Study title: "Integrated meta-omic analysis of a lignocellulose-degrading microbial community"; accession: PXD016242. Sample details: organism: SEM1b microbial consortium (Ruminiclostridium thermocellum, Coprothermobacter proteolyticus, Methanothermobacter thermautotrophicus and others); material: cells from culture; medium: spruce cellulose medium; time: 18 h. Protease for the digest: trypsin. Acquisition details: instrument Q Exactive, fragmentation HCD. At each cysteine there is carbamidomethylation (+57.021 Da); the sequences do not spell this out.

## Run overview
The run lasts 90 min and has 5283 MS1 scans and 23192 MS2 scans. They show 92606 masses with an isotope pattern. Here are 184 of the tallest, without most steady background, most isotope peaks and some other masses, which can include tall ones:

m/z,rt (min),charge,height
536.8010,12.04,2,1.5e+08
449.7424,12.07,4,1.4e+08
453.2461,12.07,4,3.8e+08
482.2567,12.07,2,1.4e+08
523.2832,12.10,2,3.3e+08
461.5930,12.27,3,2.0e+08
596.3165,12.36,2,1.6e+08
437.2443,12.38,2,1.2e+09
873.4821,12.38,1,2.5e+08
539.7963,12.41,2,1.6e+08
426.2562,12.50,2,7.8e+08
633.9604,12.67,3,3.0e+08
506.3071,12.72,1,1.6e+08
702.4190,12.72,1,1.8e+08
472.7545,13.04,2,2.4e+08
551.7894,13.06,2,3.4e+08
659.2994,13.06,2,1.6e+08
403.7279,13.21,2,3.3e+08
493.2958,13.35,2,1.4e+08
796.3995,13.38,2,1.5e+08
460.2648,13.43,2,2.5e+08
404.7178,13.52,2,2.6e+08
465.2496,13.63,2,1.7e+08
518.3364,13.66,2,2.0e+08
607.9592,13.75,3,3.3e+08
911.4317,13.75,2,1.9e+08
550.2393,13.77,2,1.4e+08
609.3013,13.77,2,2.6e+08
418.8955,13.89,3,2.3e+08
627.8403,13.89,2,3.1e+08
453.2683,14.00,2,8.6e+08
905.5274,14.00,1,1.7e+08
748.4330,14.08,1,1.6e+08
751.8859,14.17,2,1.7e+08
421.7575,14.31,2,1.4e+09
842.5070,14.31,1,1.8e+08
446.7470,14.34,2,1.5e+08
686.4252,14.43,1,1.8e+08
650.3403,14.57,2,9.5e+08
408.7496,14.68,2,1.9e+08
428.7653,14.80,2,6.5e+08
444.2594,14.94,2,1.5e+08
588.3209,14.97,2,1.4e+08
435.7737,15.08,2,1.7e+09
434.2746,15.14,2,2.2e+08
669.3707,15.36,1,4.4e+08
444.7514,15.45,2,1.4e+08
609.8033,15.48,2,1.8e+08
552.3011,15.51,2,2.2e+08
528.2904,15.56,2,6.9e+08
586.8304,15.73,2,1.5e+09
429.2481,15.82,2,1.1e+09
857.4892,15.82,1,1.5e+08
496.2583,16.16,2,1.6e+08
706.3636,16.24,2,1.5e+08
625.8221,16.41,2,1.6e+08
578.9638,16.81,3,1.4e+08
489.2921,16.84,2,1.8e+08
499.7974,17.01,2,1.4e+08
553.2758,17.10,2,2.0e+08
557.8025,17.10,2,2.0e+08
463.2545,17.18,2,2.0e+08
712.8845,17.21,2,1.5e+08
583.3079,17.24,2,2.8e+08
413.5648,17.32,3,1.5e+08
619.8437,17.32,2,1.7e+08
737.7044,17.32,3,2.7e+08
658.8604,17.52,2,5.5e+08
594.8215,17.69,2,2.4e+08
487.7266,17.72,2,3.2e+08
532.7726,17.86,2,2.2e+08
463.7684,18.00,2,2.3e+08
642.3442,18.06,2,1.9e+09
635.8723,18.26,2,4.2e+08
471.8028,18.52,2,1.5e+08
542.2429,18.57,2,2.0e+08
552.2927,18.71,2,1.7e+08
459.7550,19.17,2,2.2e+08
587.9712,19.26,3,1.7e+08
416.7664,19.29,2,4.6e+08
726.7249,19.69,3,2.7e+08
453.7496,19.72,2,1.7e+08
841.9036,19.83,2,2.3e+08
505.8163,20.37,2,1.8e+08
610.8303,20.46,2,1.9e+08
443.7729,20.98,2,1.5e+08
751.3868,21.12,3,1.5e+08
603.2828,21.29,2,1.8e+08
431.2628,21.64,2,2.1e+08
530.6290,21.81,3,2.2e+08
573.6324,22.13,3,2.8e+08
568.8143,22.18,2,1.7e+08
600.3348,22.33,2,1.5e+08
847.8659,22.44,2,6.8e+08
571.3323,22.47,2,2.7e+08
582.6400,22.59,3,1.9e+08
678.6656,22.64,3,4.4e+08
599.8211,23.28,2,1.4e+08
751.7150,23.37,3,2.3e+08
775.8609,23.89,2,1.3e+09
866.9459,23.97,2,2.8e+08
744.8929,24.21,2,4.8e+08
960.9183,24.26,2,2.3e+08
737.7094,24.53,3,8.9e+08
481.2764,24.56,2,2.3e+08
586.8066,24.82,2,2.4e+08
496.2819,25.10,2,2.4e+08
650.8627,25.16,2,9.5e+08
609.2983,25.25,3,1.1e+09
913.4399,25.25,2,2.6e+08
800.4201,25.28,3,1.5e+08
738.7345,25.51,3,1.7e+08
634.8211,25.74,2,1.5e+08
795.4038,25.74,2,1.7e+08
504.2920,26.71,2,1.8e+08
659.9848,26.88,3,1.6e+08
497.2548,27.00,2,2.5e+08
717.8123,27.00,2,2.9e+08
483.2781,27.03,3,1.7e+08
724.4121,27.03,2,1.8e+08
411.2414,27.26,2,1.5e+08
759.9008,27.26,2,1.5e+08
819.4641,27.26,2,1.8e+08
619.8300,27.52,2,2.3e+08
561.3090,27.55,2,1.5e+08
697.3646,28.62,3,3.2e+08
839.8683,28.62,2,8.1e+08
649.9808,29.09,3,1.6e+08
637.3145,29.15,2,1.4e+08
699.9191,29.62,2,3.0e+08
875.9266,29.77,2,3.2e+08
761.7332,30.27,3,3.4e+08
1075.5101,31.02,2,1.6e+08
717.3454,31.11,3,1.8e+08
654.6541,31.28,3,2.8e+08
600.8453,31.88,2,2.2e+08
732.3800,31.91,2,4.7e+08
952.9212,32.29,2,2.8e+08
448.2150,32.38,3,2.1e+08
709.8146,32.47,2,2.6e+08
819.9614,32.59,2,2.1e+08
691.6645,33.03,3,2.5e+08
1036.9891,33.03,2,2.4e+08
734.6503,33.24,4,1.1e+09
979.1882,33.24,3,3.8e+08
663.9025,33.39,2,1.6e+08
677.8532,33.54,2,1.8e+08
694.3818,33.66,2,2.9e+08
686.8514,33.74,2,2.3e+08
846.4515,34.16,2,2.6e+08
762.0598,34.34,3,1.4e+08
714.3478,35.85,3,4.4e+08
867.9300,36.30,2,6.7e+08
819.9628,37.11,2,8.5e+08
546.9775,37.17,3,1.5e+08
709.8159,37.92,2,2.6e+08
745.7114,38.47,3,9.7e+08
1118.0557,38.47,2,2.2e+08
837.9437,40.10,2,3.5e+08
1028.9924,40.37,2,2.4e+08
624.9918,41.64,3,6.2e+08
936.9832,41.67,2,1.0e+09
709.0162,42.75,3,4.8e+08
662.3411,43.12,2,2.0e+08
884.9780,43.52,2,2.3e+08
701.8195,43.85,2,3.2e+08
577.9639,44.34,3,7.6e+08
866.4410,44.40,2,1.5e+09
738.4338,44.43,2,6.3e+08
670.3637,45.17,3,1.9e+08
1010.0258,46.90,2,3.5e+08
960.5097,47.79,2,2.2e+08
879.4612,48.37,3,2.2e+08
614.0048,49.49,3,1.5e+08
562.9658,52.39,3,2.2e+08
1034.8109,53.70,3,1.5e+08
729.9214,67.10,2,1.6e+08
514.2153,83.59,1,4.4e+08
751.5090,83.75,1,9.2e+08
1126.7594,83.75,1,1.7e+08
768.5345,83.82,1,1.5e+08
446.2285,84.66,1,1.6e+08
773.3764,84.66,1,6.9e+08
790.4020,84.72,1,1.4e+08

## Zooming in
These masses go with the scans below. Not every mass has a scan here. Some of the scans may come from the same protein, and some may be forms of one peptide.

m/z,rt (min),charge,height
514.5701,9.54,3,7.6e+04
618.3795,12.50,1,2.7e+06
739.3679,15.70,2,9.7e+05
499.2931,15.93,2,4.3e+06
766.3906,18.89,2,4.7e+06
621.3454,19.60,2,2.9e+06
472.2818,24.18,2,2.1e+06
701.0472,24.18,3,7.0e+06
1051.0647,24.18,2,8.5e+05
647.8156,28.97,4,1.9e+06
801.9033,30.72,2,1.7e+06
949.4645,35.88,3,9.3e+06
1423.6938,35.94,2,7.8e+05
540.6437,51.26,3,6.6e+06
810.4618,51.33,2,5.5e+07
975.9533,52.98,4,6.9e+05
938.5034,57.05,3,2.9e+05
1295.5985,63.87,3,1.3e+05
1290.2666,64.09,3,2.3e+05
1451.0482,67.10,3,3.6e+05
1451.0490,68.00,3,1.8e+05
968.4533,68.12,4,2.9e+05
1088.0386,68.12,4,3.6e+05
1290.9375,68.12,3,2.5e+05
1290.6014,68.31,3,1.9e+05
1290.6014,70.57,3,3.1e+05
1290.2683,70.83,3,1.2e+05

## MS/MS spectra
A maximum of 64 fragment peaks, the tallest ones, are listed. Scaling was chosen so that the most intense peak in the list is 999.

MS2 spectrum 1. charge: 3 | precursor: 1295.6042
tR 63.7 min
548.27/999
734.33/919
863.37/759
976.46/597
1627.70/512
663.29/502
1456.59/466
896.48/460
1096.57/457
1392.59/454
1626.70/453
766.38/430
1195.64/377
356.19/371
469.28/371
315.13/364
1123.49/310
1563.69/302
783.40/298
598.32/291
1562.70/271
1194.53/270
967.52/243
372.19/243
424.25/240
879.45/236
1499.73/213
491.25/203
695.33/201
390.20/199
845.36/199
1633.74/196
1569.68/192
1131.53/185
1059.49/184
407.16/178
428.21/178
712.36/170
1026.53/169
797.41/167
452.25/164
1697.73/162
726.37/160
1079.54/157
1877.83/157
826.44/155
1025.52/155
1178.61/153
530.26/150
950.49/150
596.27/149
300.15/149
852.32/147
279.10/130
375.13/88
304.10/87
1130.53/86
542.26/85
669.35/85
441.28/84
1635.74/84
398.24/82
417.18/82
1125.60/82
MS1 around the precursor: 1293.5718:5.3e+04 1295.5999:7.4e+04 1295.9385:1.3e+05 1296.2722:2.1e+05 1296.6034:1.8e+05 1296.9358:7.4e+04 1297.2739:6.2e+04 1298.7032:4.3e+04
Proposed sequence: AVANINEALAEVVIGMDAYDQAGIDM(ox)AM(ox)IEADGTENK (99%)
Source protein: Enolase (eno, B5Y9E0, Coprothermobacter proteolyticus)
Marked peaks: y5 at 548.27, y7 at 734.33, y8 at 863.37, y9 at 976.46, y15 13C at 1627.70, y6 at 663.29, y13 at 1456.59, b9 at 896.48, b11 at 1096.57, y13-CH4SO at 1392.59, y15 at 1626.70, b8-NH3 at 766.38, b12 at 1195.64, b4 at 356.19, b5 at 469.28, internal NEA at 315.13, y10 at 1123.49, y15-CH4SO 13C at 1563.69, b8 at 783.40, y15-CH4SO at 1562.70, y11 at 1194.53, b10 at 967.52, y3-H2O at 372.19, b9-NH3 at 879.45, y4 at 491.25, b7-NH3 at 695.33, y3 at 390.20, y8-H2O at 845.36, y16-CH4SO at 1633.74, y14 at 1569.68, y10-CH4SO at 1059.49, internal YDQ at 407.16, internal INEA at 428.21, b7 at 712.36, b5-NH3 at 452.25, y16 at 1697.73, b11-NH3 at 1079.54, b12-NH3 at 1178.61, y5-H2O at 530.26, b10-NH3 at 950.49, internal AEV at 300.15, internal YD at 279.10, internal GMDA at 375.13, internal GMD at 304.10, y11-CH4SO at 1130.53, a5 at 441.28, internal VANI at 398.24, internal IGMD at 417.18

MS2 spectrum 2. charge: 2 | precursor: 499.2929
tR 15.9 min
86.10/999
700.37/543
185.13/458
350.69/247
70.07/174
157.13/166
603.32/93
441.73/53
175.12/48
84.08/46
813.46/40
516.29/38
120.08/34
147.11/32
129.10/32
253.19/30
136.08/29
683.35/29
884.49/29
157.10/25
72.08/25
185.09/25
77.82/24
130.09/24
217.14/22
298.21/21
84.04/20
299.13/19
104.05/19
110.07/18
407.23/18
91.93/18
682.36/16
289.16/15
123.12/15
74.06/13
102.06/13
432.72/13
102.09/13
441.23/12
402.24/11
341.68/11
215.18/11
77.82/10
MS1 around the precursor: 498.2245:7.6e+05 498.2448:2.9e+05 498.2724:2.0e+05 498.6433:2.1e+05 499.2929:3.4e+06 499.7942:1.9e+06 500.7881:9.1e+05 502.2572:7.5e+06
Proposed sequence: IAIPSNLNR (99%)
Source protein: Phosphomethylpyrimidine synthase 1 (thiC1, O27586, Methanothermobacter thermautotrophicus)
Marked peaks: L/I immonium at 86.10, y6 at 700.37, b2 at 185.13, y6²⁺ at 350.69, P immonium at 70.07, a2 at 157.13, y5 at 603.32, y1 at 175.12, y7 at 813.46, y4 at 516.29, y6-NH3 at 683.35, y8 at 884.49, internal PS-CO at 157.10, internal PS at 185.09, b3 at 298.21, internal PSN at 299.13, y7²⁺ at 407.23, y6-H2O at 682.36, y2 at 289.16, y3 at 402.24, y6-H2O²⁺ at 341.68

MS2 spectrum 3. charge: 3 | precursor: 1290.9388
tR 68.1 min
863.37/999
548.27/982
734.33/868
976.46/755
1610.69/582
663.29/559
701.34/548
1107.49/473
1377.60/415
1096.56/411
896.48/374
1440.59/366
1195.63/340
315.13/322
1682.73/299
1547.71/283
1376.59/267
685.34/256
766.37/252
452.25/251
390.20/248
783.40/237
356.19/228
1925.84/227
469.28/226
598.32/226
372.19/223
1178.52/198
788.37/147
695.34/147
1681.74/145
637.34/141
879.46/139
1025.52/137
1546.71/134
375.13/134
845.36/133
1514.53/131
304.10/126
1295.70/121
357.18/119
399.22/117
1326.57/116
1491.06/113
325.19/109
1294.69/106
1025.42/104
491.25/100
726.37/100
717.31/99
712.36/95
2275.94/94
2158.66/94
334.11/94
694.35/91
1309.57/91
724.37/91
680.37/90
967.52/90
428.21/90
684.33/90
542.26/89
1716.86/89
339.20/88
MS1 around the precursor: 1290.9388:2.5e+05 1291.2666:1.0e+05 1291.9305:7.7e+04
Proposed sequence: AVANINEALAEVVIGMDAYDQAGIDM(ox)AMIEADGTENK isolated at M+2 (98%)
Source protein: Enolase (eno, B5Y9E0, Coprothermobacter proteolyticus)
Marked peaks: y8 at 863.37, y5 at 548.27, y7 at 734.33, y9 at 976.46, y15 at 1610.69, y6 at 663.29, y10 at 1107.49, y13-CH4SO 13C at 1377.60, b11 at 1096.56, b9 at 896.48, y13 at 1440.59, b12 at 1195.63, internal NEA at 315.13, y15-CH4SO 13C at 1547.71, y13-CH4SO at 1376.59, b8-NH3 at 766.37, b5-NH3 at 452.25, y3 at 390.20, b8 at 783.40, b4 at 356.19, b5 at 469.28, y3-H2O at 372.19, b7-NH3 at 695.34, y16 at 1681.74, b9-NH3 at 879.46, y15-CH4SO at 1546.71, internal GMDA at 375.13, y8-H2O at 845.36, internal GMD at 304.10, b13 13C at 1295.70, internal INE at 357.18, internal AEVV at 399.22, b13 at 1294.69, y4 at 491.25, b7 at 712.36, internal DM(ox)A at 334.11, b7-H2O at 694.35, b10 at 967.52, internal INEA at 428.21

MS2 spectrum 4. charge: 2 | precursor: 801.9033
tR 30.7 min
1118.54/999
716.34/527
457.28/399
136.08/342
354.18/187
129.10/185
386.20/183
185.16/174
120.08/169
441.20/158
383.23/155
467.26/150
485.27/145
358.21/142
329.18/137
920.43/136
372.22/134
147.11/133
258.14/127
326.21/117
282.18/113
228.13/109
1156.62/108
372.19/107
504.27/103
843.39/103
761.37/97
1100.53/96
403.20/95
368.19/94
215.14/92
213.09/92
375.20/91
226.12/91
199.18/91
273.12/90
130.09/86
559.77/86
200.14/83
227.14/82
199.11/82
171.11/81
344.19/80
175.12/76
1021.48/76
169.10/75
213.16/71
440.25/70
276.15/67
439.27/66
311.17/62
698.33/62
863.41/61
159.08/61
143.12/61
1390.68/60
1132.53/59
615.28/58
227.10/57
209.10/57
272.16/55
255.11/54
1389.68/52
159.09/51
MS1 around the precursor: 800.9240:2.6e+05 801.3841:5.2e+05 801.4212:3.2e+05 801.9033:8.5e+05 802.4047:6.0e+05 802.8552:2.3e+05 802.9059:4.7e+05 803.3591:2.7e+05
Proposed sequence: GGITGVPTGFPDIDEK (99%)
Source protein: Replicative DNA helicase (dnaB, F4LV64, Tepidanaerobacter acetatoxydans)
Marked peaks: y10 at 1118.54, y6 at 716.34, a6 at 457.28, y1-H2O at 129.10, b5 at 386.20, F immonium at 120.08, internal PDID at 441.20, b6-H2O at 467.26, b6 at 485.27, a5 at 358.21, b4 at 329.18, y8 at 920.43, y1 at 147.11, y2-H2O at 258.14, b3 at 228.13, y4 at 504.27, y10-H2O at 1100.53, internal PTGF at 403.20, b5-H2O at 368.19, internal IT at 215.14, internal PD at 213.09, y1-NH3 at 130.09, y10²⁺ at 559.77, a3 at 200.14, internal PT at 199.11, internal GI at 171.11, y9 at 1021.48, y2 at 276.15, b4-H2O at 311.17, y6-H2O at 698.33, y7 at 863.41, internal TG at 159.08, internal GI-CO at 143.12, internal PTGFPD at 615.28, internal GIT at 272.16

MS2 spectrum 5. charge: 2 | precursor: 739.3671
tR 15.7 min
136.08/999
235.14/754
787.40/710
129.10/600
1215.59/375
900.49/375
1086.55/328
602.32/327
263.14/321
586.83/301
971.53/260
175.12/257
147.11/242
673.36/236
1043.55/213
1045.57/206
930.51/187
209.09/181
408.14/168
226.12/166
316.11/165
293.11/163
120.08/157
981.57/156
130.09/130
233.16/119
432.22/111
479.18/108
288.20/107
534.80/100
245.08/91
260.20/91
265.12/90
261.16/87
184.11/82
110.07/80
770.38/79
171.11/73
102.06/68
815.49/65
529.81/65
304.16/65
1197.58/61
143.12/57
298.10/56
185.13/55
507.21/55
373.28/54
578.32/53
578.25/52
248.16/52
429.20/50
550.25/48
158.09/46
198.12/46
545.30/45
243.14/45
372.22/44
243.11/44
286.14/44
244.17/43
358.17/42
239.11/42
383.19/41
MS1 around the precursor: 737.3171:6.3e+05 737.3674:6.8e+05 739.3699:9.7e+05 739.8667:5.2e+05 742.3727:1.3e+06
Proposed sequence: VYEDAINAGIQER (99%)
Source protein: Extracellular solute-binding protein family 1 (Cst_c06590, L7VM33, Thermoclostridium stercorarium)
Marked peaks: Y immonium at 136.08, a2 at 235.14, y7 at 787.40, y11 at 1215.59, y8 at 900.49, y10 at 1086.55, y5 at 602.32, b2 at 263.14, y9 at 971.53, y1 at 175.12, y6 at 673.36, internal YED at 408.14, internal EDA at 316.11, internal YE at 293.11, y3 at 432.22, internal YEDA at 479.18, internal ED at 245.08, internal YE-CO at 265.12, y7-NH3 at 770.38, internal GI at 171.11, E immonium at 102.06, y2 at 304.16, y11-H2O at 1197.58, internal GI-CO at 143.12, internal EDA-H2O at 298.10, internal AI at 185.13, b4 at 507.21, b5 at 578.25, internal EDAI at 429.20, a5 at 550.25, y1-NH3 at 158.09, y4 at 545.30, internal NAG at 243.11

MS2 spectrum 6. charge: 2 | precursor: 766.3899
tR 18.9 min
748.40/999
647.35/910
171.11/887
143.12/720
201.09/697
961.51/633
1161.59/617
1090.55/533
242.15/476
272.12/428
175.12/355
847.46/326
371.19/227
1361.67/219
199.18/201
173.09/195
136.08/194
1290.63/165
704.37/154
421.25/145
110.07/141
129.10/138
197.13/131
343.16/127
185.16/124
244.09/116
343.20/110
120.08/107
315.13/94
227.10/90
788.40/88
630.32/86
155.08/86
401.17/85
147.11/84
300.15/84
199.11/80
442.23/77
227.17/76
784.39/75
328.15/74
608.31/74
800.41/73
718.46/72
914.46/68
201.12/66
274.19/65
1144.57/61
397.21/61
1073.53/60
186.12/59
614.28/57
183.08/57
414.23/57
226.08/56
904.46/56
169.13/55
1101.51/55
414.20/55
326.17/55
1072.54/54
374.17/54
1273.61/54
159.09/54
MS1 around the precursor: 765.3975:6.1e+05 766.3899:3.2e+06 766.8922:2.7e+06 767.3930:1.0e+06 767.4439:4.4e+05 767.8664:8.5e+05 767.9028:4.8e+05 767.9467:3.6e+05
Proposed sequence: AVAEAENVTPEFVR (99%)
Source protein: Phosphomethylpyrimidine synthase 1 (thiC1, O27586, Methanothermobacter thermautotrophicus)
Marked peaks: y6 at 748.40, y5 at 647.35, b2 at 171.11, a2 at 143.12, internal AE at 201.09, y8 at 961.51, y10 at 1161.59, y9 at 1090.55, b3 at 242.15, internal AEA at 272.12, y1 at 175.12, y7 at 847.46, b4 at 371.19, y12 at 1361.67, internal AE-CO at 173.09, y11 at 1290.63, y3 at 421.25, internal ENV at 343.16, internal EN at 244.09, a4 at 343.20, F immonium at 120.08, internal AEN at 315.13, internal PE at 227.10, y5-NH3 at 630.32, internal AEAE at 401.17, internal VAE at 300.15, internal TP at 199.11, b5 at 442.23, b8 at 784.39, internal TPE at 328.15, internal VT at 201.12, y2 at 274.19, y10-NH3 at 1144.57, y9-NH3 at 1073.53, internal AE-H2O at 183.08, a5 at 414.23, internal EN-H2O at 226.08, internal AENV at 414.20, y9-H2O at 1072.54, internal PEF at 374.17, y11-NH3 at 1273.61

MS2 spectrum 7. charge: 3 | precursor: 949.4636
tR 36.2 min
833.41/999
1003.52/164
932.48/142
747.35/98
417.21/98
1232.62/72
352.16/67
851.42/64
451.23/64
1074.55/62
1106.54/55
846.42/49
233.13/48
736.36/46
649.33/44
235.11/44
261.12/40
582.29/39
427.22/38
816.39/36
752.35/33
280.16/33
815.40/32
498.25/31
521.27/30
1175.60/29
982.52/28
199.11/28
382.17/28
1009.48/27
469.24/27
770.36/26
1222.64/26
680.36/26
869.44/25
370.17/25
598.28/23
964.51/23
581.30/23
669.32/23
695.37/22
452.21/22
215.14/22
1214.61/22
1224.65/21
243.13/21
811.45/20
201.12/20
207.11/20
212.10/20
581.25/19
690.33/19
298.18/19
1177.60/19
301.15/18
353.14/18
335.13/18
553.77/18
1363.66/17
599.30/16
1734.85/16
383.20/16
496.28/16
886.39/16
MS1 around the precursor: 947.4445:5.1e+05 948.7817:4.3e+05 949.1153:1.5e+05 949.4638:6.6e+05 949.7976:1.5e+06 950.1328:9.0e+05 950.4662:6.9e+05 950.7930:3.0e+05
Proposed sequence: GNPTVEATVLLEDGSMGTAAVPSGASTGTR (99%)
Source protein: Enolase (eno, B5Y9E0, Coprothermobacter proteolyticus)
Marked peaks: y9 at 833.41, y11 at 1003.52, y10 at 932.48, y9²⁺ at 417.21, y14 at 1232.62, b4-H2O at 352.16, b9-H2O at 851.42, b5-H2O at 451.23, y12 at 1074.55, y8 at 736.36, y7 at 649.33, internal PTVE at 427.22, y9-NH3 at 816.39, b8-H2O at 752.35, internal PTV-H2O at 280.16, y9-H2O at 815.40, internal PTVEA at 498.25, y5 at 521.27, y13 at 1175.60, b10 at 982.52, internal PT at 199.11, b5 at 469.24, b8 at 770.36, b9 at 869.44, b4 at 370.17, b6 at 598.28, b10-H2O at 964.51, b7 at 669.32, b5-NH3 at 452.21, internal LE-CO at 215.14, y14-H2O at 1214.61, b12 at 1224.65, internal LE at 243.13, internal TV at 201.12, internal NP at 212.10, b6-NH3 at 581.25, internal PTV at 298.18, internal GTAA at 301.15, b4-NH3 at 353.14, y15 at 1363.66, internal PTVEAT at 599.30

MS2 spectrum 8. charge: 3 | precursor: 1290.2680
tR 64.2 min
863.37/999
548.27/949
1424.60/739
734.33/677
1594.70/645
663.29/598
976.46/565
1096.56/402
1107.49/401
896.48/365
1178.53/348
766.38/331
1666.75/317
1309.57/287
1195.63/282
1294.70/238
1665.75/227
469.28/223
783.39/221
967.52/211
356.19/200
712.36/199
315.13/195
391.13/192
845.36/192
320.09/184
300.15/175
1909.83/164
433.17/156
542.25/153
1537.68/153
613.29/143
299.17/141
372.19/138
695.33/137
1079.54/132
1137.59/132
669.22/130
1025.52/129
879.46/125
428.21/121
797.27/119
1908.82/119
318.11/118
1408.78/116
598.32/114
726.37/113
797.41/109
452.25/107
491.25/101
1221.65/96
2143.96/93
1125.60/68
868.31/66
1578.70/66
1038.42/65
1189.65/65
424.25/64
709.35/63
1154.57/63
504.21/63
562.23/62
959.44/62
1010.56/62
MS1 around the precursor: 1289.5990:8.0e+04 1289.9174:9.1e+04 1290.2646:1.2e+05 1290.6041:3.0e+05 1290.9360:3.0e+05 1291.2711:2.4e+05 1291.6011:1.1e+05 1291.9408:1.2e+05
Relative to scan 1, the neutral mass is about 16.01 Da lighter. Recurring here: that scan's b11, b12, y4, y5, y6, y7, y8 and y9. Moved by the same mass: scan 1's y10 to 1107.49, y11 to 1178.53.
Proposed sequence: AVANINEALAEVVIGM(ox)DAYDQAGIDMAMIEADGTENK (99%)
Source protein: Enolase (eno, B5Y9E0, Coprothermobacter proteolyticus)
Marked peaks: y8 at 863.37, y5 at 548.27, y13 at 1424.60, y7 at 734.33, y15 at 1594.70, y6 at 663.29, y9 at 976.46, b11 at 1096.56, y10 at 1107.49, b9 at 896.48, y11 at 1178.53, b8-NH3 at 766.38, y16 13C at 1666.75, y12 at 1309.57, b12 at 1195.63, b13 at 1294.70, y16 at 1665.75, b5 at 469.28, b8 at 783.39, b10 at 967.52, b4 at 356.19, b7 at 712.36, internal NEA at 315.13, internal GM(ox)DA at 391.13, y8-H2O at 845.36, internal GM(ox)D at 320.09, internal AEV at 300.15, y18 13C at 1909.83, internal IGM(ox)D at 433.17, y14 at 1537.68, internal ANI at 299.17, y3-H2O at 372.19, b7-NH3 at 695.33, b11-NH3 at 1079.54, b9-NH3 at 879.46, internal INEA at 428.21, y18 at 1908.82, internal DMA at 318.11, b5-NH3 at 452.25, y4 at 491.25

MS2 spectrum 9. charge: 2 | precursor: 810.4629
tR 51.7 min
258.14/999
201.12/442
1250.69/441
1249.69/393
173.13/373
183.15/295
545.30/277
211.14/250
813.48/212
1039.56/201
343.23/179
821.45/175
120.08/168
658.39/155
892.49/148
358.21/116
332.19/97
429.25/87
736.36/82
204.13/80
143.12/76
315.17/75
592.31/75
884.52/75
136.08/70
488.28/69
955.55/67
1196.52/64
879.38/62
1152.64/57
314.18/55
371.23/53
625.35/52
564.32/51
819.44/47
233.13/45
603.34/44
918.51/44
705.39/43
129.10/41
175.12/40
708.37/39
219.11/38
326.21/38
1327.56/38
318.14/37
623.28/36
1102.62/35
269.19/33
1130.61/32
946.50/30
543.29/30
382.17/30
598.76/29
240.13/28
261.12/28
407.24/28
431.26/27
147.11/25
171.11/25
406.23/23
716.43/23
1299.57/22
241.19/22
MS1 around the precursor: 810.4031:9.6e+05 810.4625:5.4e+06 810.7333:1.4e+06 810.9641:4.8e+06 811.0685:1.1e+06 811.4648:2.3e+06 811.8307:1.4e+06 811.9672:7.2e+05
Proposed sequence: SLGLPLFAYLGGVQGK (99%)
Source protein: Enolase (eno, B5Y9E0, Coprothermobacter proteolyticus)
Marked peaks: b3 at 258.14, b2 at 201.12, y12 13C at 1250.69, y12 at 1249.69, a2 at 173.13, internal LP-CO at 183.15, y6 at 545.30, internal LP at 211.14, y10 at 1039.56, a4 at 343.23, y8 at 821.45, F immonium at 120.08, y7 at 658.39, y9 at 892.49, internal PLF at 358.21, y3 at 332.19, internal PLFA at 429.25, y2 at 204.13, internal LG-CO at 143.12, y3-NH3 at 315.17, internal PLFAY at 592.31, Y immonium at 136.08, y5 at 488.28, y11 at 1152.64, y3-H2O at 314.18, b4 at 371.23, y12²⁺ at 625.35, internal PLFAYL at 705.39, y1-H2O at 129.10, internal FA at 219.11, internal FAY at 382.17, b3-H2O at 240.13, y4 at 431.26, y1 at 147.11, internal LG at 171.11

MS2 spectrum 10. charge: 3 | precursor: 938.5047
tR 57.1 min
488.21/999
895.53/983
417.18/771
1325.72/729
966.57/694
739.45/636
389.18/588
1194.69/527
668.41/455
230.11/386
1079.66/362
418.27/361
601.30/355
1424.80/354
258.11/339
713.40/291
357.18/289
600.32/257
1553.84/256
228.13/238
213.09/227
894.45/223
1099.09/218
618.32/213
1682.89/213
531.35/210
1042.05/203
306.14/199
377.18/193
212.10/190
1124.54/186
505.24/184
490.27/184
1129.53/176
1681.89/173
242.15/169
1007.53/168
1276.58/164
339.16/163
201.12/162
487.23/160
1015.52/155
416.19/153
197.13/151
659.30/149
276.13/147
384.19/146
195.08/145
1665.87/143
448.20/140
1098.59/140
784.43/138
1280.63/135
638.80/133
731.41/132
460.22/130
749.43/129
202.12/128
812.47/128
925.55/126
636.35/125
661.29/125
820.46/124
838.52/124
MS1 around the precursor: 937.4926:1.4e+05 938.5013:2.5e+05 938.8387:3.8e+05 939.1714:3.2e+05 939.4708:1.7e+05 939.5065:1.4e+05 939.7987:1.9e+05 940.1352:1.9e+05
Proposed sequence: QTGFALLASGSVQEVMDLAGVAHLSAIK (99%)
Source protein: Pyruvate-ferredoxin/flavodoxin oxidoreductase (SAMN05660923_00950, A0A1H2UW66, Tepidimicrobium xylanilyticum)
Marked peaks: b5-NH3 at 488.21, y9 at 895.53, b4-NH3 at 417.18, y13 at 1325.72, y10 at 966.57, y7 at 739.45, y12 at 1194.69, y6 at 668.41, b2 at 230.11, y11 at 1079.66, y4 at 418.27, b6-NH3 at 601.30, y14 at 1424.80, internal QE at 258.11, b7-H2O at 713.40, internal VQE at 357.18, b6-H2O at 600.32, y15 at 1553.84, internal VQ at 228.13, b2-NH3 at 213.09, y22²⁺ 13C at 1099.09, b6 at 618.32, y16 13C at 1682.89, y5 at 531.35, y21²⁺ at 1042.05, internal TGF at 306.14, internal TGFA at 377.18, b2-H2O at 212.10, b5 at 505.24, y16 at 1681.89, internal LAG at 242.15, internal VQE-H2O at 339.16, y4-NH3²⁺ at 201.12, b5-H2O at 487.23, b11-H2O at 1015.52, b4-H2O at 416.19, internal GFA at 276.13, y22²⁺ at 1098.59, b8-H2O at 784.43, b7 at 731.41, a2 at 202.12, y8 at 838.52
Likely co-fragmented peptide: FGGGQVDPVTGNFIFGVTEGYLIEDGK (3+, m/z 939.47): y4 at 448.20, b7 at 661.29, y8 at 894.45, y10 at 1124.54, b12 at 1129.53, y12 at 1280.63

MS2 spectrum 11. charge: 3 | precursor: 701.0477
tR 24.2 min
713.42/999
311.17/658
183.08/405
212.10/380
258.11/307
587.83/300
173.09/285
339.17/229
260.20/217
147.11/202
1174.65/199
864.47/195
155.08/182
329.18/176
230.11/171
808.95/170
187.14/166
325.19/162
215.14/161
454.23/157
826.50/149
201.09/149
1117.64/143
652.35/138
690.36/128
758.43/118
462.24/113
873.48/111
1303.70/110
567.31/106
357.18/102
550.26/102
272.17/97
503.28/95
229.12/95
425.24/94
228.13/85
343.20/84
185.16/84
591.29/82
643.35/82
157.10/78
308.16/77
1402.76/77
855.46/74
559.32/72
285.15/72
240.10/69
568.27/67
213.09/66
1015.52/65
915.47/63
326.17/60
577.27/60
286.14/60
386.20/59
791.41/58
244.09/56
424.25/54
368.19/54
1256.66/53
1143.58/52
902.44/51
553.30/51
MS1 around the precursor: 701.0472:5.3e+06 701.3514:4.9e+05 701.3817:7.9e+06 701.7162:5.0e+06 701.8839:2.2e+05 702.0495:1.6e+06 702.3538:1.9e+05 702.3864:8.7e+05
Proposed sequence: EAGVQTIVEGPGHIPLNEIK (99%)
Source protein: Phosphomethylpyrimidine synthase 1 (thiC1, O27586, Methanothermobacter thermautotrophicus)
Marked peaks: y6 at 713.42, b2-H2O at 183.08, internal GPG at 212.10, b3 at 258.11, y11²⁺ at 587.83, a2 at 173.09, b4-H2O at 339.17, y2 at 260.20, y1 at 147.11, y11 at 1174.65, y16-NH3²⁺ at 864.47, internal GP at 155.08, a4 at 329.18, a3 at 230.11, y15²⁺ at 808.95, internal TI-CO at 187.14, internal PLN at 325.19, internal TI at 215.14, internal PLNE at 454.23, y7 at 826.50, b2 at 201.09, y10 at 1117.64, y12²⁺ at 652.35, y14²⁺ at 758.43, y12 at 1303.70, internal PLNEI at 567.31, b4 at 357.18, y4 at 503.28, internal VE at 229.12, internal VQ at 228.13, internal QTI at 343.20, y12-H2O²⁺ at 643.35, internal GV at 157.10, y13 at 1402.76, y10²⁺ at 559.32, internal GVQ at 285.15, b3-H2O at 240.10, b6-H2O at 568.27, internal VEG at 286.14, internal GVQT at 386.20, internal NE at 244.09

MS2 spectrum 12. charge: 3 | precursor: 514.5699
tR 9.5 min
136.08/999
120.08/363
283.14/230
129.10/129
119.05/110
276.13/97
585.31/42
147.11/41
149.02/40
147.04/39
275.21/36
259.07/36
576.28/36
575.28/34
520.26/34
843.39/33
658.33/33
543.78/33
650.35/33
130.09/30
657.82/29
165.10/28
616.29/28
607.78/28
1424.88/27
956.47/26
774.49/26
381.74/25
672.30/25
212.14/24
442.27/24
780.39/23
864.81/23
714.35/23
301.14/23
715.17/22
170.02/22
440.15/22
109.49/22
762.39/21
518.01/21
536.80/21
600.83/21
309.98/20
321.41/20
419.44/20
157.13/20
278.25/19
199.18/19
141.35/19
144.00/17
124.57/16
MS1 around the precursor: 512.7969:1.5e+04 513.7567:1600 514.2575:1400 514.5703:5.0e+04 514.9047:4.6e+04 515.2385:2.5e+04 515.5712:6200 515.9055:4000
Proposed sequence: YFQM(ox)IEEYM(ox)KK (85%)
Source protein: Extracellular solute-binding protein family 1 (Cst_c06590, L7VM33, Thermoclostridium stercorarium)
Marked peaks: Y immonium at 136.08, F immonium at 120.08, a2 at 283.14, y1-H2O at 129.10, internal FQ at 276.13, y4 at 585.31, y1 at 147.11, y2 at 275.21, y6 at 843.39, y5-CH4SO at 650.35, y1-NH3 at 130.09, y9²⁺ at 616.29, y7 at 956.47, y5 at 714.35, internal EYM(ox) at 440.15

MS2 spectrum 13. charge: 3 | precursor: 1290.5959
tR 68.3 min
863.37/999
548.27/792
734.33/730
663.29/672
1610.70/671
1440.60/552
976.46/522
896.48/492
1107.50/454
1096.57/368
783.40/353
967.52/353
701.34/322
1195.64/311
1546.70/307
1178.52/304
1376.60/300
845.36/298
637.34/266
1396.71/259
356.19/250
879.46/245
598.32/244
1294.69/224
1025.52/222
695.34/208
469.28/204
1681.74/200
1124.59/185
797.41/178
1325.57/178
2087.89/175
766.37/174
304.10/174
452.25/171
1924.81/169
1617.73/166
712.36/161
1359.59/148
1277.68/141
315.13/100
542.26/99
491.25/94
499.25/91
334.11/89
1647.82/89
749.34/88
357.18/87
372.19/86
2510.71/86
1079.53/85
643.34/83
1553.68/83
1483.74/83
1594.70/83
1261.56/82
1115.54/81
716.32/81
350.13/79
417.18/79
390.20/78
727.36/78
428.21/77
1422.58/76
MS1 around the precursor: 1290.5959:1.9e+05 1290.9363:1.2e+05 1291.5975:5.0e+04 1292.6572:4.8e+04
Proposed sequence: AVANINEALAEVVIGMDAYDQAGIDM(ox)AMIEADGTENK isolated at M+1 (95%)
Source protein: Enolase (eno, B5Y9E0, Coprothermobacter proteolyticus)
Marked peaks: y8 at 863.37, y5 at 548.27, y7 at 734.33, y6 at 663.29, y15 at 1610.70, y13 at 1440.60, y9 at 976.46, b9 at 896.48, y10 at 1107.50, b11 at 1096.57, b8 at 783.40, b10 at 967.52, b12 at 1195.64, y15-CH4SO at 1546.70, y11 at 1178.52, y13-CH4SO at 1376.60, y8-H2O at 845.36, b4 at 356.19, b9-NH3 at 879.46, b13 at 1294.69, b7-NH3 at 695.34, b5 at 469.28, y16 at 1681.74, y12 at 1325.57, y19 at 2087.89, b8-NH3 at 766.37, internal GMD at 304.10, b5-NH3 at 452.25, y18 at 1924.81, y16-CH4SO at 1617.73, b7 at 712.36, b13-NH3 at 1277.68, internal NEA at 315.13, y4 at 491.25, internal DM(ox)A at 334.11, internal INE at 357.18, y3-H2O at 372.19, b11-NH3 at 1079.53, y14 at 1553.68, y12-CH4SO at 1261.56, y7-H2O at 716.32, internal DAY at 350.13, internal IGMD at 417.18, y3 at 390.20, internal INEA at 428.21, y13-H2O at 1422.58

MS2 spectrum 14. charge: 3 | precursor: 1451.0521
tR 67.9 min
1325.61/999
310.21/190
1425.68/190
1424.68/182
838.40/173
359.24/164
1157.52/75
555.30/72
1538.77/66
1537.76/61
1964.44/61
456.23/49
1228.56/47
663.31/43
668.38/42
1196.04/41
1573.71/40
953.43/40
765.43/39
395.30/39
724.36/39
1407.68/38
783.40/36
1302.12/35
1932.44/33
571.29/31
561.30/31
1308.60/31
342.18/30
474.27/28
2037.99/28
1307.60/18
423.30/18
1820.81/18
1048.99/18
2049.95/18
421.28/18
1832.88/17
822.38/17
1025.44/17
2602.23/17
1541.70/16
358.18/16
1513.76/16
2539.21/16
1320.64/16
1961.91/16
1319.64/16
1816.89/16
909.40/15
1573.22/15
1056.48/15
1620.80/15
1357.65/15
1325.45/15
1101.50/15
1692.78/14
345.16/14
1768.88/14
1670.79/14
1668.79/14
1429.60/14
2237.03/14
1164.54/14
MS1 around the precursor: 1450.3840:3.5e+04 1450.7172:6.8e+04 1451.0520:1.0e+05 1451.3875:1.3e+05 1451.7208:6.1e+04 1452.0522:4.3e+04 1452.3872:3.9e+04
Proposed sequence: VLPIPLM(ox)NVINGGVHADSGLDFQEFMIVPAGFDNYSDALR isolated at M+3 (65%); alternatively VLPIPLMNVIN(deam)GGVHADSGLDFQEFM(ox)IVPAGFDNYSDALR isolated at M+2 (10%); alternatively VLPIPLMNVINGGVHADSGLDFQ(deam)EFM(ox)IVPAGFDNYSDALR isolated at M+2 (5%)
Source protein: Enolase (eno, B5Y9E0, Coprothermobacter proteolyticus), if the peptide is right
Marked peaks (top candidate): y12 at 1325.61, b3 at 310.21, y13 13C at 1425.68, y13 at 1424.68, y7 at 838.40, y3 at 359.24, y10 at 1157.52, y14 13C at 1538.77, y14 at 1537.76, y11 at 1228.56, y12²⁺ at 663.31, y8 at 953.43, a4 at 395.30, y6 at 724.36, internal PLM(ox)NV at 571.29, y5 at 561.30, y12-H2O 13C at 1308.60, y4 at 474.27, y12-H2O at 1307.60, b4 at 423.30, internal LPIP at 421.28, internal PLM(ox) at 358.18, y15 at 1668.79

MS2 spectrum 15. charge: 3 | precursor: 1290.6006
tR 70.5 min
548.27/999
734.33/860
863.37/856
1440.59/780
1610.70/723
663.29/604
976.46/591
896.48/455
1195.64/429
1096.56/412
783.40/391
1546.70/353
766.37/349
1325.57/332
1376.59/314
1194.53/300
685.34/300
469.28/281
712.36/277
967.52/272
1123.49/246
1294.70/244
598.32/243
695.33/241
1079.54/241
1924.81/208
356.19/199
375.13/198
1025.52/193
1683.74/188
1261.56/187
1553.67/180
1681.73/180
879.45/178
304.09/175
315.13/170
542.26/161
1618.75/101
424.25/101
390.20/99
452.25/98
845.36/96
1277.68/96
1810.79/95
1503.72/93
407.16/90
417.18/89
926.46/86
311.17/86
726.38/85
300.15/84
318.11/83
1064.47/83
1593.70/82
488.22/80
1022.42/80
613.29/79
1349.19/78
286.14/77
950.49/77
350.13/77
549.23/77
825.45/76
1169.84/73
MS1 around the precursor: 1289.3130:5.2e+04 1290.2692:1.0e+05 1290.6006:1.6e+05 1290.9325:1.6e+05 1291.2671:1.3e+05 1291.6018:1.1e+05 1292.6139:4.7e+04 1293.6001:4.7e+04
Proposed sequence: AVANINEALAEVVIGMDAYDQAGIDMAM(ox)IEADGTENK isolated at M+1 (98%)
Source protein: Enolase (eno, B5Y9E0, Coprothermobacter proteolyticus)
Marked peaks: y5 at 548.27, y7 at 734.33, y8 at 863.37, y13 at 1440.59, y15 at 1610.70, y6 at 663.29, y9 at 976.46, b9 at 896.48, b12 at 1195.64, b11 at 1096.56, b8 at 783.40, y15-CH4SO at 1546.70, b8-NH3 at 766.37, y12 at 1325.57, y11 at 1194.53, b5 at 469.28, b7 at 712.36, b10 at 967.52, y10 at 1123.49, b13 at 1294.70, b7-NH3 at 695.33, b11-NH3 at 1079.54, y18 at 1924.81, b4 at 356.19, internal GMDA at 375.13, y14 at 1553.67, y16 at 1681.73, b9-NH3 at 879.45, internal GMD at 304.09, internal NEA at 315.13, y3 at 390.20, b5-NH3 at 452.25, y8-H2O at 845.36, b13-NH3 at 1277.68, internal YDQ at 407.16, internal IGMD at 417.18, internal AEV at 300.15, internal MDA at 318.11, internal GID at 286.14, b10-NH3 at 950.49, internal DAY at 350.13

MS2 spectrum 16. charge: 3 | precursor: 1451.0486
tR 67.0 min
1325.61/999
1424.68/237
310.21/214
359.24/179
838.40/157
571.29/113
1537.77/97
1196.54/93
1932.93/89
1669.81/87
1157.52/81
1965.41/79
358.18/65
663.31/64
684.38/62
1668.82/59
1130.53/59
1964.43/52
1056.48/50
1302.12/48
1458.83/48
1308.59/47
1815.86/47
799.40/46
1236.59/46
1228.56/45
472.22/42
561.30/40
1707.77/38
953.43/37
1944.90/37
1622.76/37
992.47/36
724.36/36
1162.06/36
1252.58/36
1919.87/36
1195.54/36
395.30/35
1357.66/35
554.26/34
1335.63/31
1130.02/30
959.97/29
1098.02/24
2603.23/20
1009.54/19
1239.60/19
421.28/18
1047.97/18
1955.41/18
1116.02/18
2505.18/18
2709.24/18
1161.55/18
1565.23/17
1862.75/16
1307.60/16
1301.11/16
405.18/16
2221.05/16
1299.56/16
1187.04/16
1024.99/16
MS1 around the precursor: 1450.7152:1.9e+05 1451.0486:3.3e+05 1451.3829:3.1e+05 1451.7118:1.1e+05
Proposed sequence: VLPIPLM(ox)NVIN(deam)GGVHADSGLDFQEFMIVPAGFDNYSDALR isolated at M+2 (60%); alternatively VLPIPLM(ox)N(deam)VINGGVHADSGLDFQEFMIVPAGFDNYSDALR isolated at M+2 (15%); alternatively VLPIPLM(ox)NVINGGVHADSGLDFQ(deam)EFMIVPAGFDNYSDALR isolated at M+2 (5%); alternatively VLPIPLM(ox)NVINGGVHADSGLDFQEFMIVPAGFDNYSDALR isolated at M+3 (5%)
Source protein: Enolase (eno, B5Y9E0, Coprothermobacter proteolyticus)
Marked peaks (top candidate): y12 at 1325.61, y13 at 1424.68, b3 at 310.21, y3 at 359.24, y7 at 838.40, internal PLM(ox)NV at 571.29, y14 at 1537.77, y15 13C at 1669.81, y10 at 1157.52, internal PLM(ox) at 358.18, y12²⁺ at 663.31, internal PLM(ox)NVI at 684.38, y15 at 1668.82, y12-NH3 at 1308.59, y16 at 1815.86, y11 at 1228.56, internal PLM(ox)N at 472.22, y5 at 561.30, y8 at 953.43, y17 at 1944.90, y6 at 724.36, internal LPIP at 421.28, y36-NH3²⁺ at 1955.41, y22 at 2505.18, y12-H2O at 1307.60, internal FQE at 405.18

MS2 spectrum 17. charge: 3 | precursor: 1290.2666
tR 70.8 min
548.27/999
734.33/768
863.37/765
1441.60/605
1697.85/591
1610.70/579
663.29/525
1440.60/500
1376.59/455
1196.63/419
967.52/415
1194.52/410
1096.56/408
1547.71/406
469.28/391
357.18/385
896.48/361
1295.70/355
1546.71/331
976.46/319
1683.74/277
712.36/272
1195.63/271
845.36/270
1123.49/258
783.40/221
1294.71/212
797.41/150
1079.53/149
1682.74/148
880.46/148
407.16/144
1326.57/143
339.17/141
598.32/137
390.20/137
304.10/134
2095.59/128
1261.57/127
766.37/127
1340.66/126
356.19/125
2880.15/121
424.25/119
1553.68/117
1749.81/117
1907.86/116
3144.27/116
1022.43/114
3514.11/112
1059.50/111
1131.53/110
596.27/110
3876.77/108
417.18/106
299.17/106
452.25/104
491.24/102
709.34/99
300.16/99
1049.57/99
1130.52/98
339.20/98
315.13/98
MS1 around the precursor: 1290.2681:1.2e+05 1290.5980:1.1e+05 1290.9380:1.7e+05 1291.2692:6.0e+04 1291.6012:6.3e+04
Same precursor as scan 8, but 7 min later. A modification may sit on another residue here, which would move the fragments between the two sites. The peaks in common include that scan's b12, b13, y4, y5, y6, y7, y8 and y9.
Proposed sequence: AVANINEALAEVVIGMDAYDQAGIDMAM(ox)IEADGTENK (99%)
Source protein: Enolase (eno, B5Y9E0, Coprothermobacter proteolyticus)
Marked peaks: y5 at 548.27, y7 at 734.33, y8 at 863.37, y13 13C at 1441.60, y15 at 1610.70, y6 at 663.29, y13 at 1440.60, y13-CH4SO at 1376.59, b10 at 967.52, y11 at 1194.52, b11 at 1096.56, y15-CH4SO 13C at 1547.71, b5 at 469.28, internal INE at 357.18, b9 at 896.48, y15-CH4SO at 1546.71, y9 at 976.46, b7 at 712.36, b12 at 1195.63, y8-H2O at 845.36, y10 at 1123.49, b8 at 783.40, b13 at 1294.71, b11-NH3 at 1079.53, internal YDQ at 407.16, b4-NH3 at 339.17, y3 at 390.20, internal GMD at 304.10, y12-CH4SO at 1261.57, b8-NH3 at 766.37, b4 at 356.19, y14 at 1553.68, internal IGMD at 417.18, internal ANI at 299.17, b5-NH3 at 452.25, y4 at 491.24, internal AEV at 300.16, internal NEA at 315.13

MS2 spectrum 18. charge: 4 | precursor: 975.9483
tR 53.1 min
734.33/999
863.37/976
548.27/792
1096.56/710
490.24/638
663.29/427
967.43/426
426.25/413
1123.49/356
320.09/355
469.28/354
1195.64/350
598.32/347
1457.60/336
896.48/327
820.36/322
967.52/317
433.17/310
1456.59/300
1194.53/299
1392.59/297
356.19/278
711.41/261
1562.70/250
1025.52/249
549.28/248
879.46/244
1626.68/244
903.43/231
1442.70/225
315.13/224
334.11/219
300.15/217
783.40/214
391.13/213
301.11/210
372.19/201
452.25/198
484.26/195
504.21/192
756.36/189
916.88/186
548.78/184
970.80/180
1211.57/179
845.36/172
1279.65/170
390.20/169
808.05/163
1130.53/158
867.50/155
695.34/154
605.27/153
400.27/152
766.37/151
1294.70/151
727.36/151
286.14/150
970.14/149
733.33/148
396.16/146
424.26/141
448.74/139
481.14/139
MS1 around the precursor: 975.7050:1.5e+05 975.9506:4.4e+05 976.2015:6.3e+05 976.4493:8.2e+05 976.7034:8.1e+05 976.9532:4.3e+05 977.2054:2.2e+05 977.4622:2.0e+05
Proposed sequence: AVANINEALAEVVIGMDAYDQAGIDM(diox)AM(ox)IEADGTENK (40%)
Source protein: Enolase (eno, B5Y9E0, Coprothermobacter proteolyticus), if the peptide is right
Marked peaks: y7 at 734.33, y8 at 863.37, y5 at 548.27, b11 at 1096.56, y6 at 663.29, y10 at 1123.49, b5 at 469.28, b9 at 896.48, b10 at 967.52, y11 at 1194.53, b4 at 356.19, b9-NH3 at 879.46, internal NEA at 315.13, internal AEV at 300.15, b8 at 783.40, y3-H2O at 372.19, b5-NH3 at 452.25, y8-H2O at 845.36, y3 at 390.20, y11-CH4SO at 1130.53, b7-NH3 at 695.34, b8-NH3 at 766.37, b13 at 1294.70, internal GID at 286.14

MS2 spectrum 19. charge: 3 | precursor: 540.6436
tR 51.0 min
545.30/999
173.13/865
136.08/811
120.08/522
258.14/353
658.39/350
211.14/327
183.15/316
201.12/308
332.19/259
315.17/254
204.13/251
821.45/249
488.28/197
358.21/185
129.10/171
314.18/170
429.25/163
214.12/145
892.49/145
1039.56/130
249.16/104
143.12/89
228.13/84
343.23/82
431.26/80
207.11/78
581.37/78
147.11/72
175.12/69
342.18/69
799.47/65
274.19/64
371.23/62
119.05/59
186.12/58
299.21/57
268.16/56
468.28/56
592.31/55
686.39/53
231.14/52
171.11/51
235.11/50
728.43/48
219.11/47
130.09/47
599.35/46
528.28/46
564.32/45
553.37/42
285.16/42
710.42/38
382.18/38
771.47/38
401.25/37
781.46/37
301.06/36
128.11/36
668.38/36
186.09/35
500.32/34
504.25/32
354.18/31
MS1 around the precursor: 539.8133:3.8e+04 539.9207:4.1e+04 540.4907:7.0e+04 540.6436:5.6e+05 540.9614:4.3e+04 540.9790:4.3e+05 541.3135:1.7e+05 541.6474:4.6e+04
Same neutral mass as scan 9, in a different charge state. Shared peaks include that scan's y3, y4, y5, y6, y7, y8, y9 and y10.
Proposed sequence: SLGLPLFAYLGGVQGK (99%)
Source protein: Enolase (eno, B5Y9E0, Coprothermobacter proteolyticus)
Marked peaks: y6 at 545.30, a2 at 173.13, Y immonium at 136.08, F immonium at 120.08, b3 at 258.14, y7 at 658.39, internal LP at 211.14, internal LP-CO at 183.15, b2 at 201.12, y3 at 332.19, y3-NH3 at 315.17, y2 at 204.13, y8 at 821.45, y5 at 488.28, internal PLF at 358.21, y1-H2O at 129.10, y3-H2O at 314.18, internal PLFA at 429.25, internal GGV at 214.12, y9 at 892.49, y10 at 1039.56, internal LG-CO at 143.12, internal VQ at 228.13, a4 at 343.23, y4 at 431.26, internal AY-CO at 207.11, b6 at 581.37, y1 at 147.11, internal GGVQ at 342.18, b8 at 799.47, b4 at 371.23, y2-H2O at 186.12, internal GLP at 268.16, b5 at 468.28, internal PLFAY at 592.31, internal LG at 171.11, internal AY at 235.11, b7 at 728.43, internal FA at 219.11, y1-NH3 at 130.09, y6-NH3 at 528.28, a6 at 553.37, internal GVQ at 285.16, b7-H2O at 710.42, internal FAY at 382.18, a8 at 771.47, b8-H2O at 781.46, internal QG at 186.09

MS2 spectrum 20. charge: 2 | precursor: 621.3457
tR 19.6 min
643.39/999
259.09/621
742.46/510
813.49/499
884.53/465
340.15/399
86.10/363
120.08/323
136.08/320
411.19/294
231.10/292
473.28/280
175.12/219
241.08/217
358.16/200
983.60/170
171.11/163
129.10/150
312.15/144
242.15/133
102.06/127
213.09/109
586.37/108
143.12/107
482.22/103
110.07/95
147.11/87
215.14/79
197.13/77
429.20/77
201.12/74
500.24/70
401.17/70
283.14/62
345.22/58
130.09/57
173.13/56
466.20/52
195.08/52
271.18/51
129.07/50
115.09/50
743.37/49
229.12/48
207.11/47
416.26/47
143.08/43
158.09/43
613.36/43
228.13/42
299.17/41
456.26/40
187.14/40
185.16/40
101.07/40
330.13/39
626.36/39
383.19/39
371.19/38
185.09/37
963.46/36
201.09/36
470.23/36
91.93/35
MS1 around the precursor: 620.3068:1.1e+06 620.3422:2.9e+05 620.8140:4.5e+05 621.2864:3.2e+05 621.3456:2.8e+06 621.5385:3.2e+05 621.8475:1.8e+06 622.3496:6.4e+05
Proposed sequence: EEVAAVGIGAGLR (99%)
Source protein: Phosphomethylpyrimidine synthase 1 (thiC1, O27586, Methanothermobacter thermautotrophicus)
Marked peaks: y7 at 643.39, b2 at 259.09, y8 at 742.46, y9 at 813.49, y10 at 884.53, b3-H2O at 340.15, L/I immonium at 86.10, b4-H2O at 411.19, a2 at 231.10, y5 at 473.28, y1 at 175.12, b2-H2O at 241.08, b3 at 358.16, y11 at 983.60, internal VA at 171.11, internal VAA at 242.15, a1 at 102.06, y6 at 586.37, internal VA-CO at 143.12, b5-H2O at 482.22, b4 at 429.20, internal EV-CO at 201.12, b5 at 500.24, y3 at 345.22, y2-NH3 at 271.18, internal GA at 129.07, internal AA-CO at 115.09, internal EV at 229.12, y4 at 416.26, internal AA at 143.08, y1-NH3 at 158.09, internal AVG at 228.13, internal AAVG at 299.17, y5-NH3 at 456.26, internal GA-CO at 101.07, y7-NH3 at 626.36, internal EVAA at 371.19

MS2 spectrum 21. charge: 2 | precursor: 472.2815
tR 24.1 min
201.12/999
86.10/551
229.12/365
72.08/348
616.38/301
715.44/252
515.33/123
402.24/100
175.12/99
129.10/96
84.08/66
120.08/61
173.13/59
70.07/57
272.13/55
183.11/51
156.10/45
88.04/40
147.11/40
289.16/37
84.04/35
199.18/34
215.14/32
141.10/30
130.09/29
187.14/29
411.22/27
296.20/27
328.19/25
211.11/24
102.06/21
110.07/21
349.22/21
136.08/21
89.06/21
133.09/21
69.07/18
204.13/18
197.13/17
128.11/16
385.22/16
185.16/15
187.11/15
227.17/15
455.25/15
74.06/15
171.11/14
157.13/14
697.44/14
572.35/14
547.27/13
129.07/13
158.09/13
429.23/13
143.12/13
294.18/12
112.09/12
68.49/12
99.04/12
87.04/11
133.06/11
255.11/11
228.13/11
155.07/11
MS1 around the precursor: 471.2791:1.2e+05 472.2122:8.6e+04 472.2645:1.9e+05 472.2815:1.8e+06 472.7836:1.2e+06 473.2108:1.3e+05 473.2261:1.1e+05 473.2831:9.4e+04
Proposed sequence: ILDSLINR (40%); alternatively ISIDGIGIR (20%)
Marked peaks (top candidate): L/I immonium at 86.10, y4 at 515.33, y3 at 402.24, y1 at 175.12, y2-NH3 at 272.13, D immonium at 88.04, y2 at 289.16, a2 at 199.18, b4-H2O at 411.22, y3-NH3 at 385.22, b2 at 227.17, y1-NH3 at 158.09, b4 at 429.23, R-NH3 immonium at 112.09

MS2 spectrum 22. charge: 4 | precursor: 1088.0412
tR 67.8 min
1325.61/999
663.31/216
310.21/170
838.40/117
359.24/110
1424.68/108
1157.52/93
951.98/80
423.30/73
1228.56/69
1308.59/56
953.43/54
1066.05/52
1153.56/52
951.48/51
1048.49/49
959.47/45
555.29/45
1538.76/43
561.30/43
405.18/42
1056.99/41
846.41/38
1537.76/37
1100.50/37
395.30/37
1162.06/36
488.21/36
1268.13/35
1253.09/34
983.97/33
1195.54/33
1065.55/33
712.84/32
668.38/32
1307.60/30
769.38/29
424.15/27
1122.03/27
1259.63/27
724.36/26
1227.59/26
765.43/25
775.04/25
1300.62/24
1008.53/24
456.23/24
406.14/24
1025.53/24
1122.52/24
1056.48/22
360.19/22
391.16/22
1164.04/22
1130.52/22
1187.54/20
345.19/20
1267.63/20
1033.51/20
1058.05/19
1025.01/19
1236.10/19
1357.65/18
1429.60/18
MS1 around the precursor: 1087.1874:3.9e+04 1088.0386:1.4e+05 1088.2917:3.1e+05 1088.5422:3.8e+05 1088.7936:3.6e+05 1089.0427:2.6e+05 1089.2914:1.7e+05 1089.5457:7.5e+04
Proposed sequence: VLPIPLM(ox)NVIN(deam)GGVHADSGLDFQEFMIVPAGFDNYSDALR (65%); alternatively VLPIPLM(ox)N(deam)VINGGVHADSGLDFQEFMIVPAGFDNYSDALR (15%); alternatively VLPIPLM(ox)NVINGGVHADSGLDFQEFMIVPAGFDNYSDALR isolated at M+1 (5%)
Source protein: Enolase (eno, B5Y9E0, Coprothermobacter proteolyticus)
Marked peaks (top candidate): y12 at 1325.61, y12²⁺ at 663.31, b3 at 310.21, y7 at 838.40, y3 at 359.24, y13 at 1424.68, y10 at 1157.52, b4 at 423.30, y11 at 1228.56, y12-NH3 at 1308.59, y8 at 953.43, b21²⁺ 13C at 1066.05, y14 13C at 1538.76, y5 at 561.30, internal FQE at 405.18, y14 at 1537.76, y9 at 1100.50, a4 at 395.30, internal PAGFD at 488.21, b24²⁺ 13C at 1268.13, y22²⁺ at 1253.09, b21²⁺ at 1065.55, y13²⁺ at 712.84, y12-H2O at 1307.60, y14²⁺ at 769.38, y6 at 724.36, internal DFQ at 391.16, b24²⁺ at 1267.63

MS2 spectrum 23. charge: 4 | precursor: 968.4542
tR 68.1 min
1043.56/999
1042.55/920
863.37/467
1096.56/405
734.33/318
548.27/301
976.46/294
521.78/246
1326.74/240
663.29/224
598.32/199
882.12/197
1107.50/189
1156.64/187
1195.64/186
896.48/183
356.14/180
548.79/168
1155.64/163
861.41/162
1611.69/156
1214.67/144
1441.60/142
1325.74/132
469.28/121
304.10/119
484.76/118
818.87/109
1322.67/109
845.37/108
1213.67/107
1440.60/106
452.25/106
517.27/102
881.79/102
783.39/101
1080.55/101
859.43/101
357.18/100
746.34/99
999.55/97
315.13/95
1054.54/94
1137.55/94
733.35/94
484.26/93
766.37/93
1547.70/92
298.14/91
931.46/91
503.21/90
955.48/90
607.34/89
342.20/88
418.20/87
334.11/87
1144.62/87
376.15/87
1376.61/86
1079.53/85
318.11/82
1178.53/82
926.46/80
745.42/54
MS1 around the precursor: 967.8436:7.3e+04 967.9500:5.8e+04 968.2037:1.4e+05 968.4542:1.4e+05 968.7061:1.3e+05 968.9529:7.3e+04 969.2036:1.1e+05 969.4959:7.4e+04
Proposed sequence: AVANINEALAEVVIGMDAYDQAGIDM(ox)AMIEADGTENK isolated at M+2 (80%); alternatively AVANINEALAEVVIGM(ox)DAYDQAGIDMAMIEADGTENK isolated at M+2 (5%)
Source protein: Enolase (eno, B5Y9E0, Coprothermobacter proteolyticus)
Marked peaks (top candidate): y8 at 863.37, b11 at 1096.56, y7 at 734.33, y5 at 548.27, y9 at 976.46, y6 at 663.29, y10 at 1107.50, b12 at 1195.64, b9 at 896.48, y13 13C at 1441.60, b5 at 469.28, internal GMD at 304.10, y8-H2O at 845.37, y13 at 1440.60, b5-NH3 at 452.25, b8 at 783.39, internal INE at 357.18, internal NEA at 315.13, b8-NH3 at 766.37, internal DM(ox)A at 334.11, internal IDM(ox) at 376.15, b11-NH3 at 1079.53, internal MDA at 318.11, y11 at 1178.53

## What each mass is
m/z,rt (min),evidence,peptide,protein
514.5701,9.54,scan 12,YFQM(ox)IEEYM(ox)KK,Extracellular solute-binding protein family 1 (L7VM33)
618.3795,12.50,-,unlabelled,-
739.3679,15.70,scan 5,VYEDAINAGIQER,Extracellular solute-binding protein family 1 (L7VM33)
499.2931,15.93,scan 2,IAIPSNLNR,thiC1
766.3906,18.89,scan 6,AVAEAENVTPEFVR,thiC1
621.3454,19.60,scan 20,EEVAAVGIGAGLR,thiC1
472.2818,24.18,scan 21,ILDSLINR (only a guess),-
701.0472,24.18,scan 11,EAGVQTIVEGPGHIPLNEIK,thiC1
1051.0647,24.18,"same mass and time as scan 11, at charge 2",EAGVQTIVEGPGHIPLNEIK,thiC1
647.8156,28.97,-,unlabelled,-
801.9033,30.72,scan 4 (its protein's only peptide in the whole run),GGITGVPTGFPDIDEK,dnaB (rests on one peptide)
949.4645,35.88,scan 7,GNPTVEATVLLEDGSMGTAAVPSGASTGTR,eno
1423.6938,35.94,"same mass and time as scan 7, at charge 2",GNPTVEATVLLEDGSMGTAAVPSGASTGTR,eno
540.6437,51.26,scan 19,SLGLPLFAYLGGVQGK,eno
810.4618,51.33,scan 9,SLGLPLFAYLGGVQGK,eno
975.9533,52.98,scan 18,AVANINEALAEVVIGMDAYDQAGIDM(diox)AM(ox)IEADGTENK (only a guess),"eno, if the peptide is right"
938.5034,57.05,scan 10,QTGFALLASGSVQEVMDLAGVAHLSAIK,Pyruvate-ferredoxin/flavodoxin oxidoreductase (A0A1H2UW66)
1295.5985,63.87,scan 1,AVANINEALAEVVIGMDAYDQAGIDM(ox)AM(ox)IEADGTENK,eno
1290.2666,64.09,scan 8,AVANINEALAEVVIGM(ox)DAYDQAGIDMAMIEADGTENK,eno
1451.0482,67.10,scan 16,VLPIPLM(ox)NVIN(deam)GGVHADSGLDFQEFMIVPAGFDNYSDALR isolated at M+2 (uncertain),eno
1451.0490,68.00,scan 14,VLPIPLM(ox)NVINGGVHADSGLDFQEFMIVPAGFDNYSDALR isolated at M+3 (uncertain),"eno, if the peptide is right"
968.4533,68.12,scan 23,AVANINEALAEVVIGMDAYDQAGIDM(ox)AMIEADGTENK isolated at M+2 (site uncertain),eno
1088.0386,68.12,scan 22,VLPIPLM(ox)NVIN(deam)GGVHADSGLDFQEFMIVPAGFDNYSDALR (modification uncertain),eno
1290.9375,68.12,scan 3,AVANINEALAEVVIGMDAYDQAGIDM(ox)AMIEADGTENK isolated at M+2,eno
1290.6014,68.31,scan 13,AVANINEALAEVVIGMDAYDQAGIDM(ox)AMIEADGTENK isolated at M+1,eno
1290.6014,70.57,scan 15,AVANINEALAEVVIGMDAYDQAGIDMAM(ox)IEADGTENK isolated at M+1,eno
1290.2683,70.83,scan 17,AVANINEALAEVVIGMDAYDQAGIDMAM(ox)IEADGTENK,eno

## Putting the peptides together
- Scans 1, 3, 7, 8, 9, 13, 15, 16, 17, 19, 22 and 23: 4 peptides of Enolase (eno, B5Y9E0, Coprothermobacter proteolyticus). These scans cover residues 22-51, 71-107 and 129-184 of its 432 residues. Scans 14 and 18 may belong here too.
- Scans 2, 6, 11 and 20: 4 peptides of Phosphomethylpyrimidine synthase 1 (thiC1, O27586, Methanothermobacter thermautotrophicus). These scans cover residues 18-31, 39-60 and 257-276 of its 433 residues.
- Scans 5 and 12: 2 peptides of Extracellular solute-binding protein family 1 (Cst_c06590, L7VM33, Thermoclostridium stercorarium). These scans cover residues 216-226 and 557-569 of its 575 residues.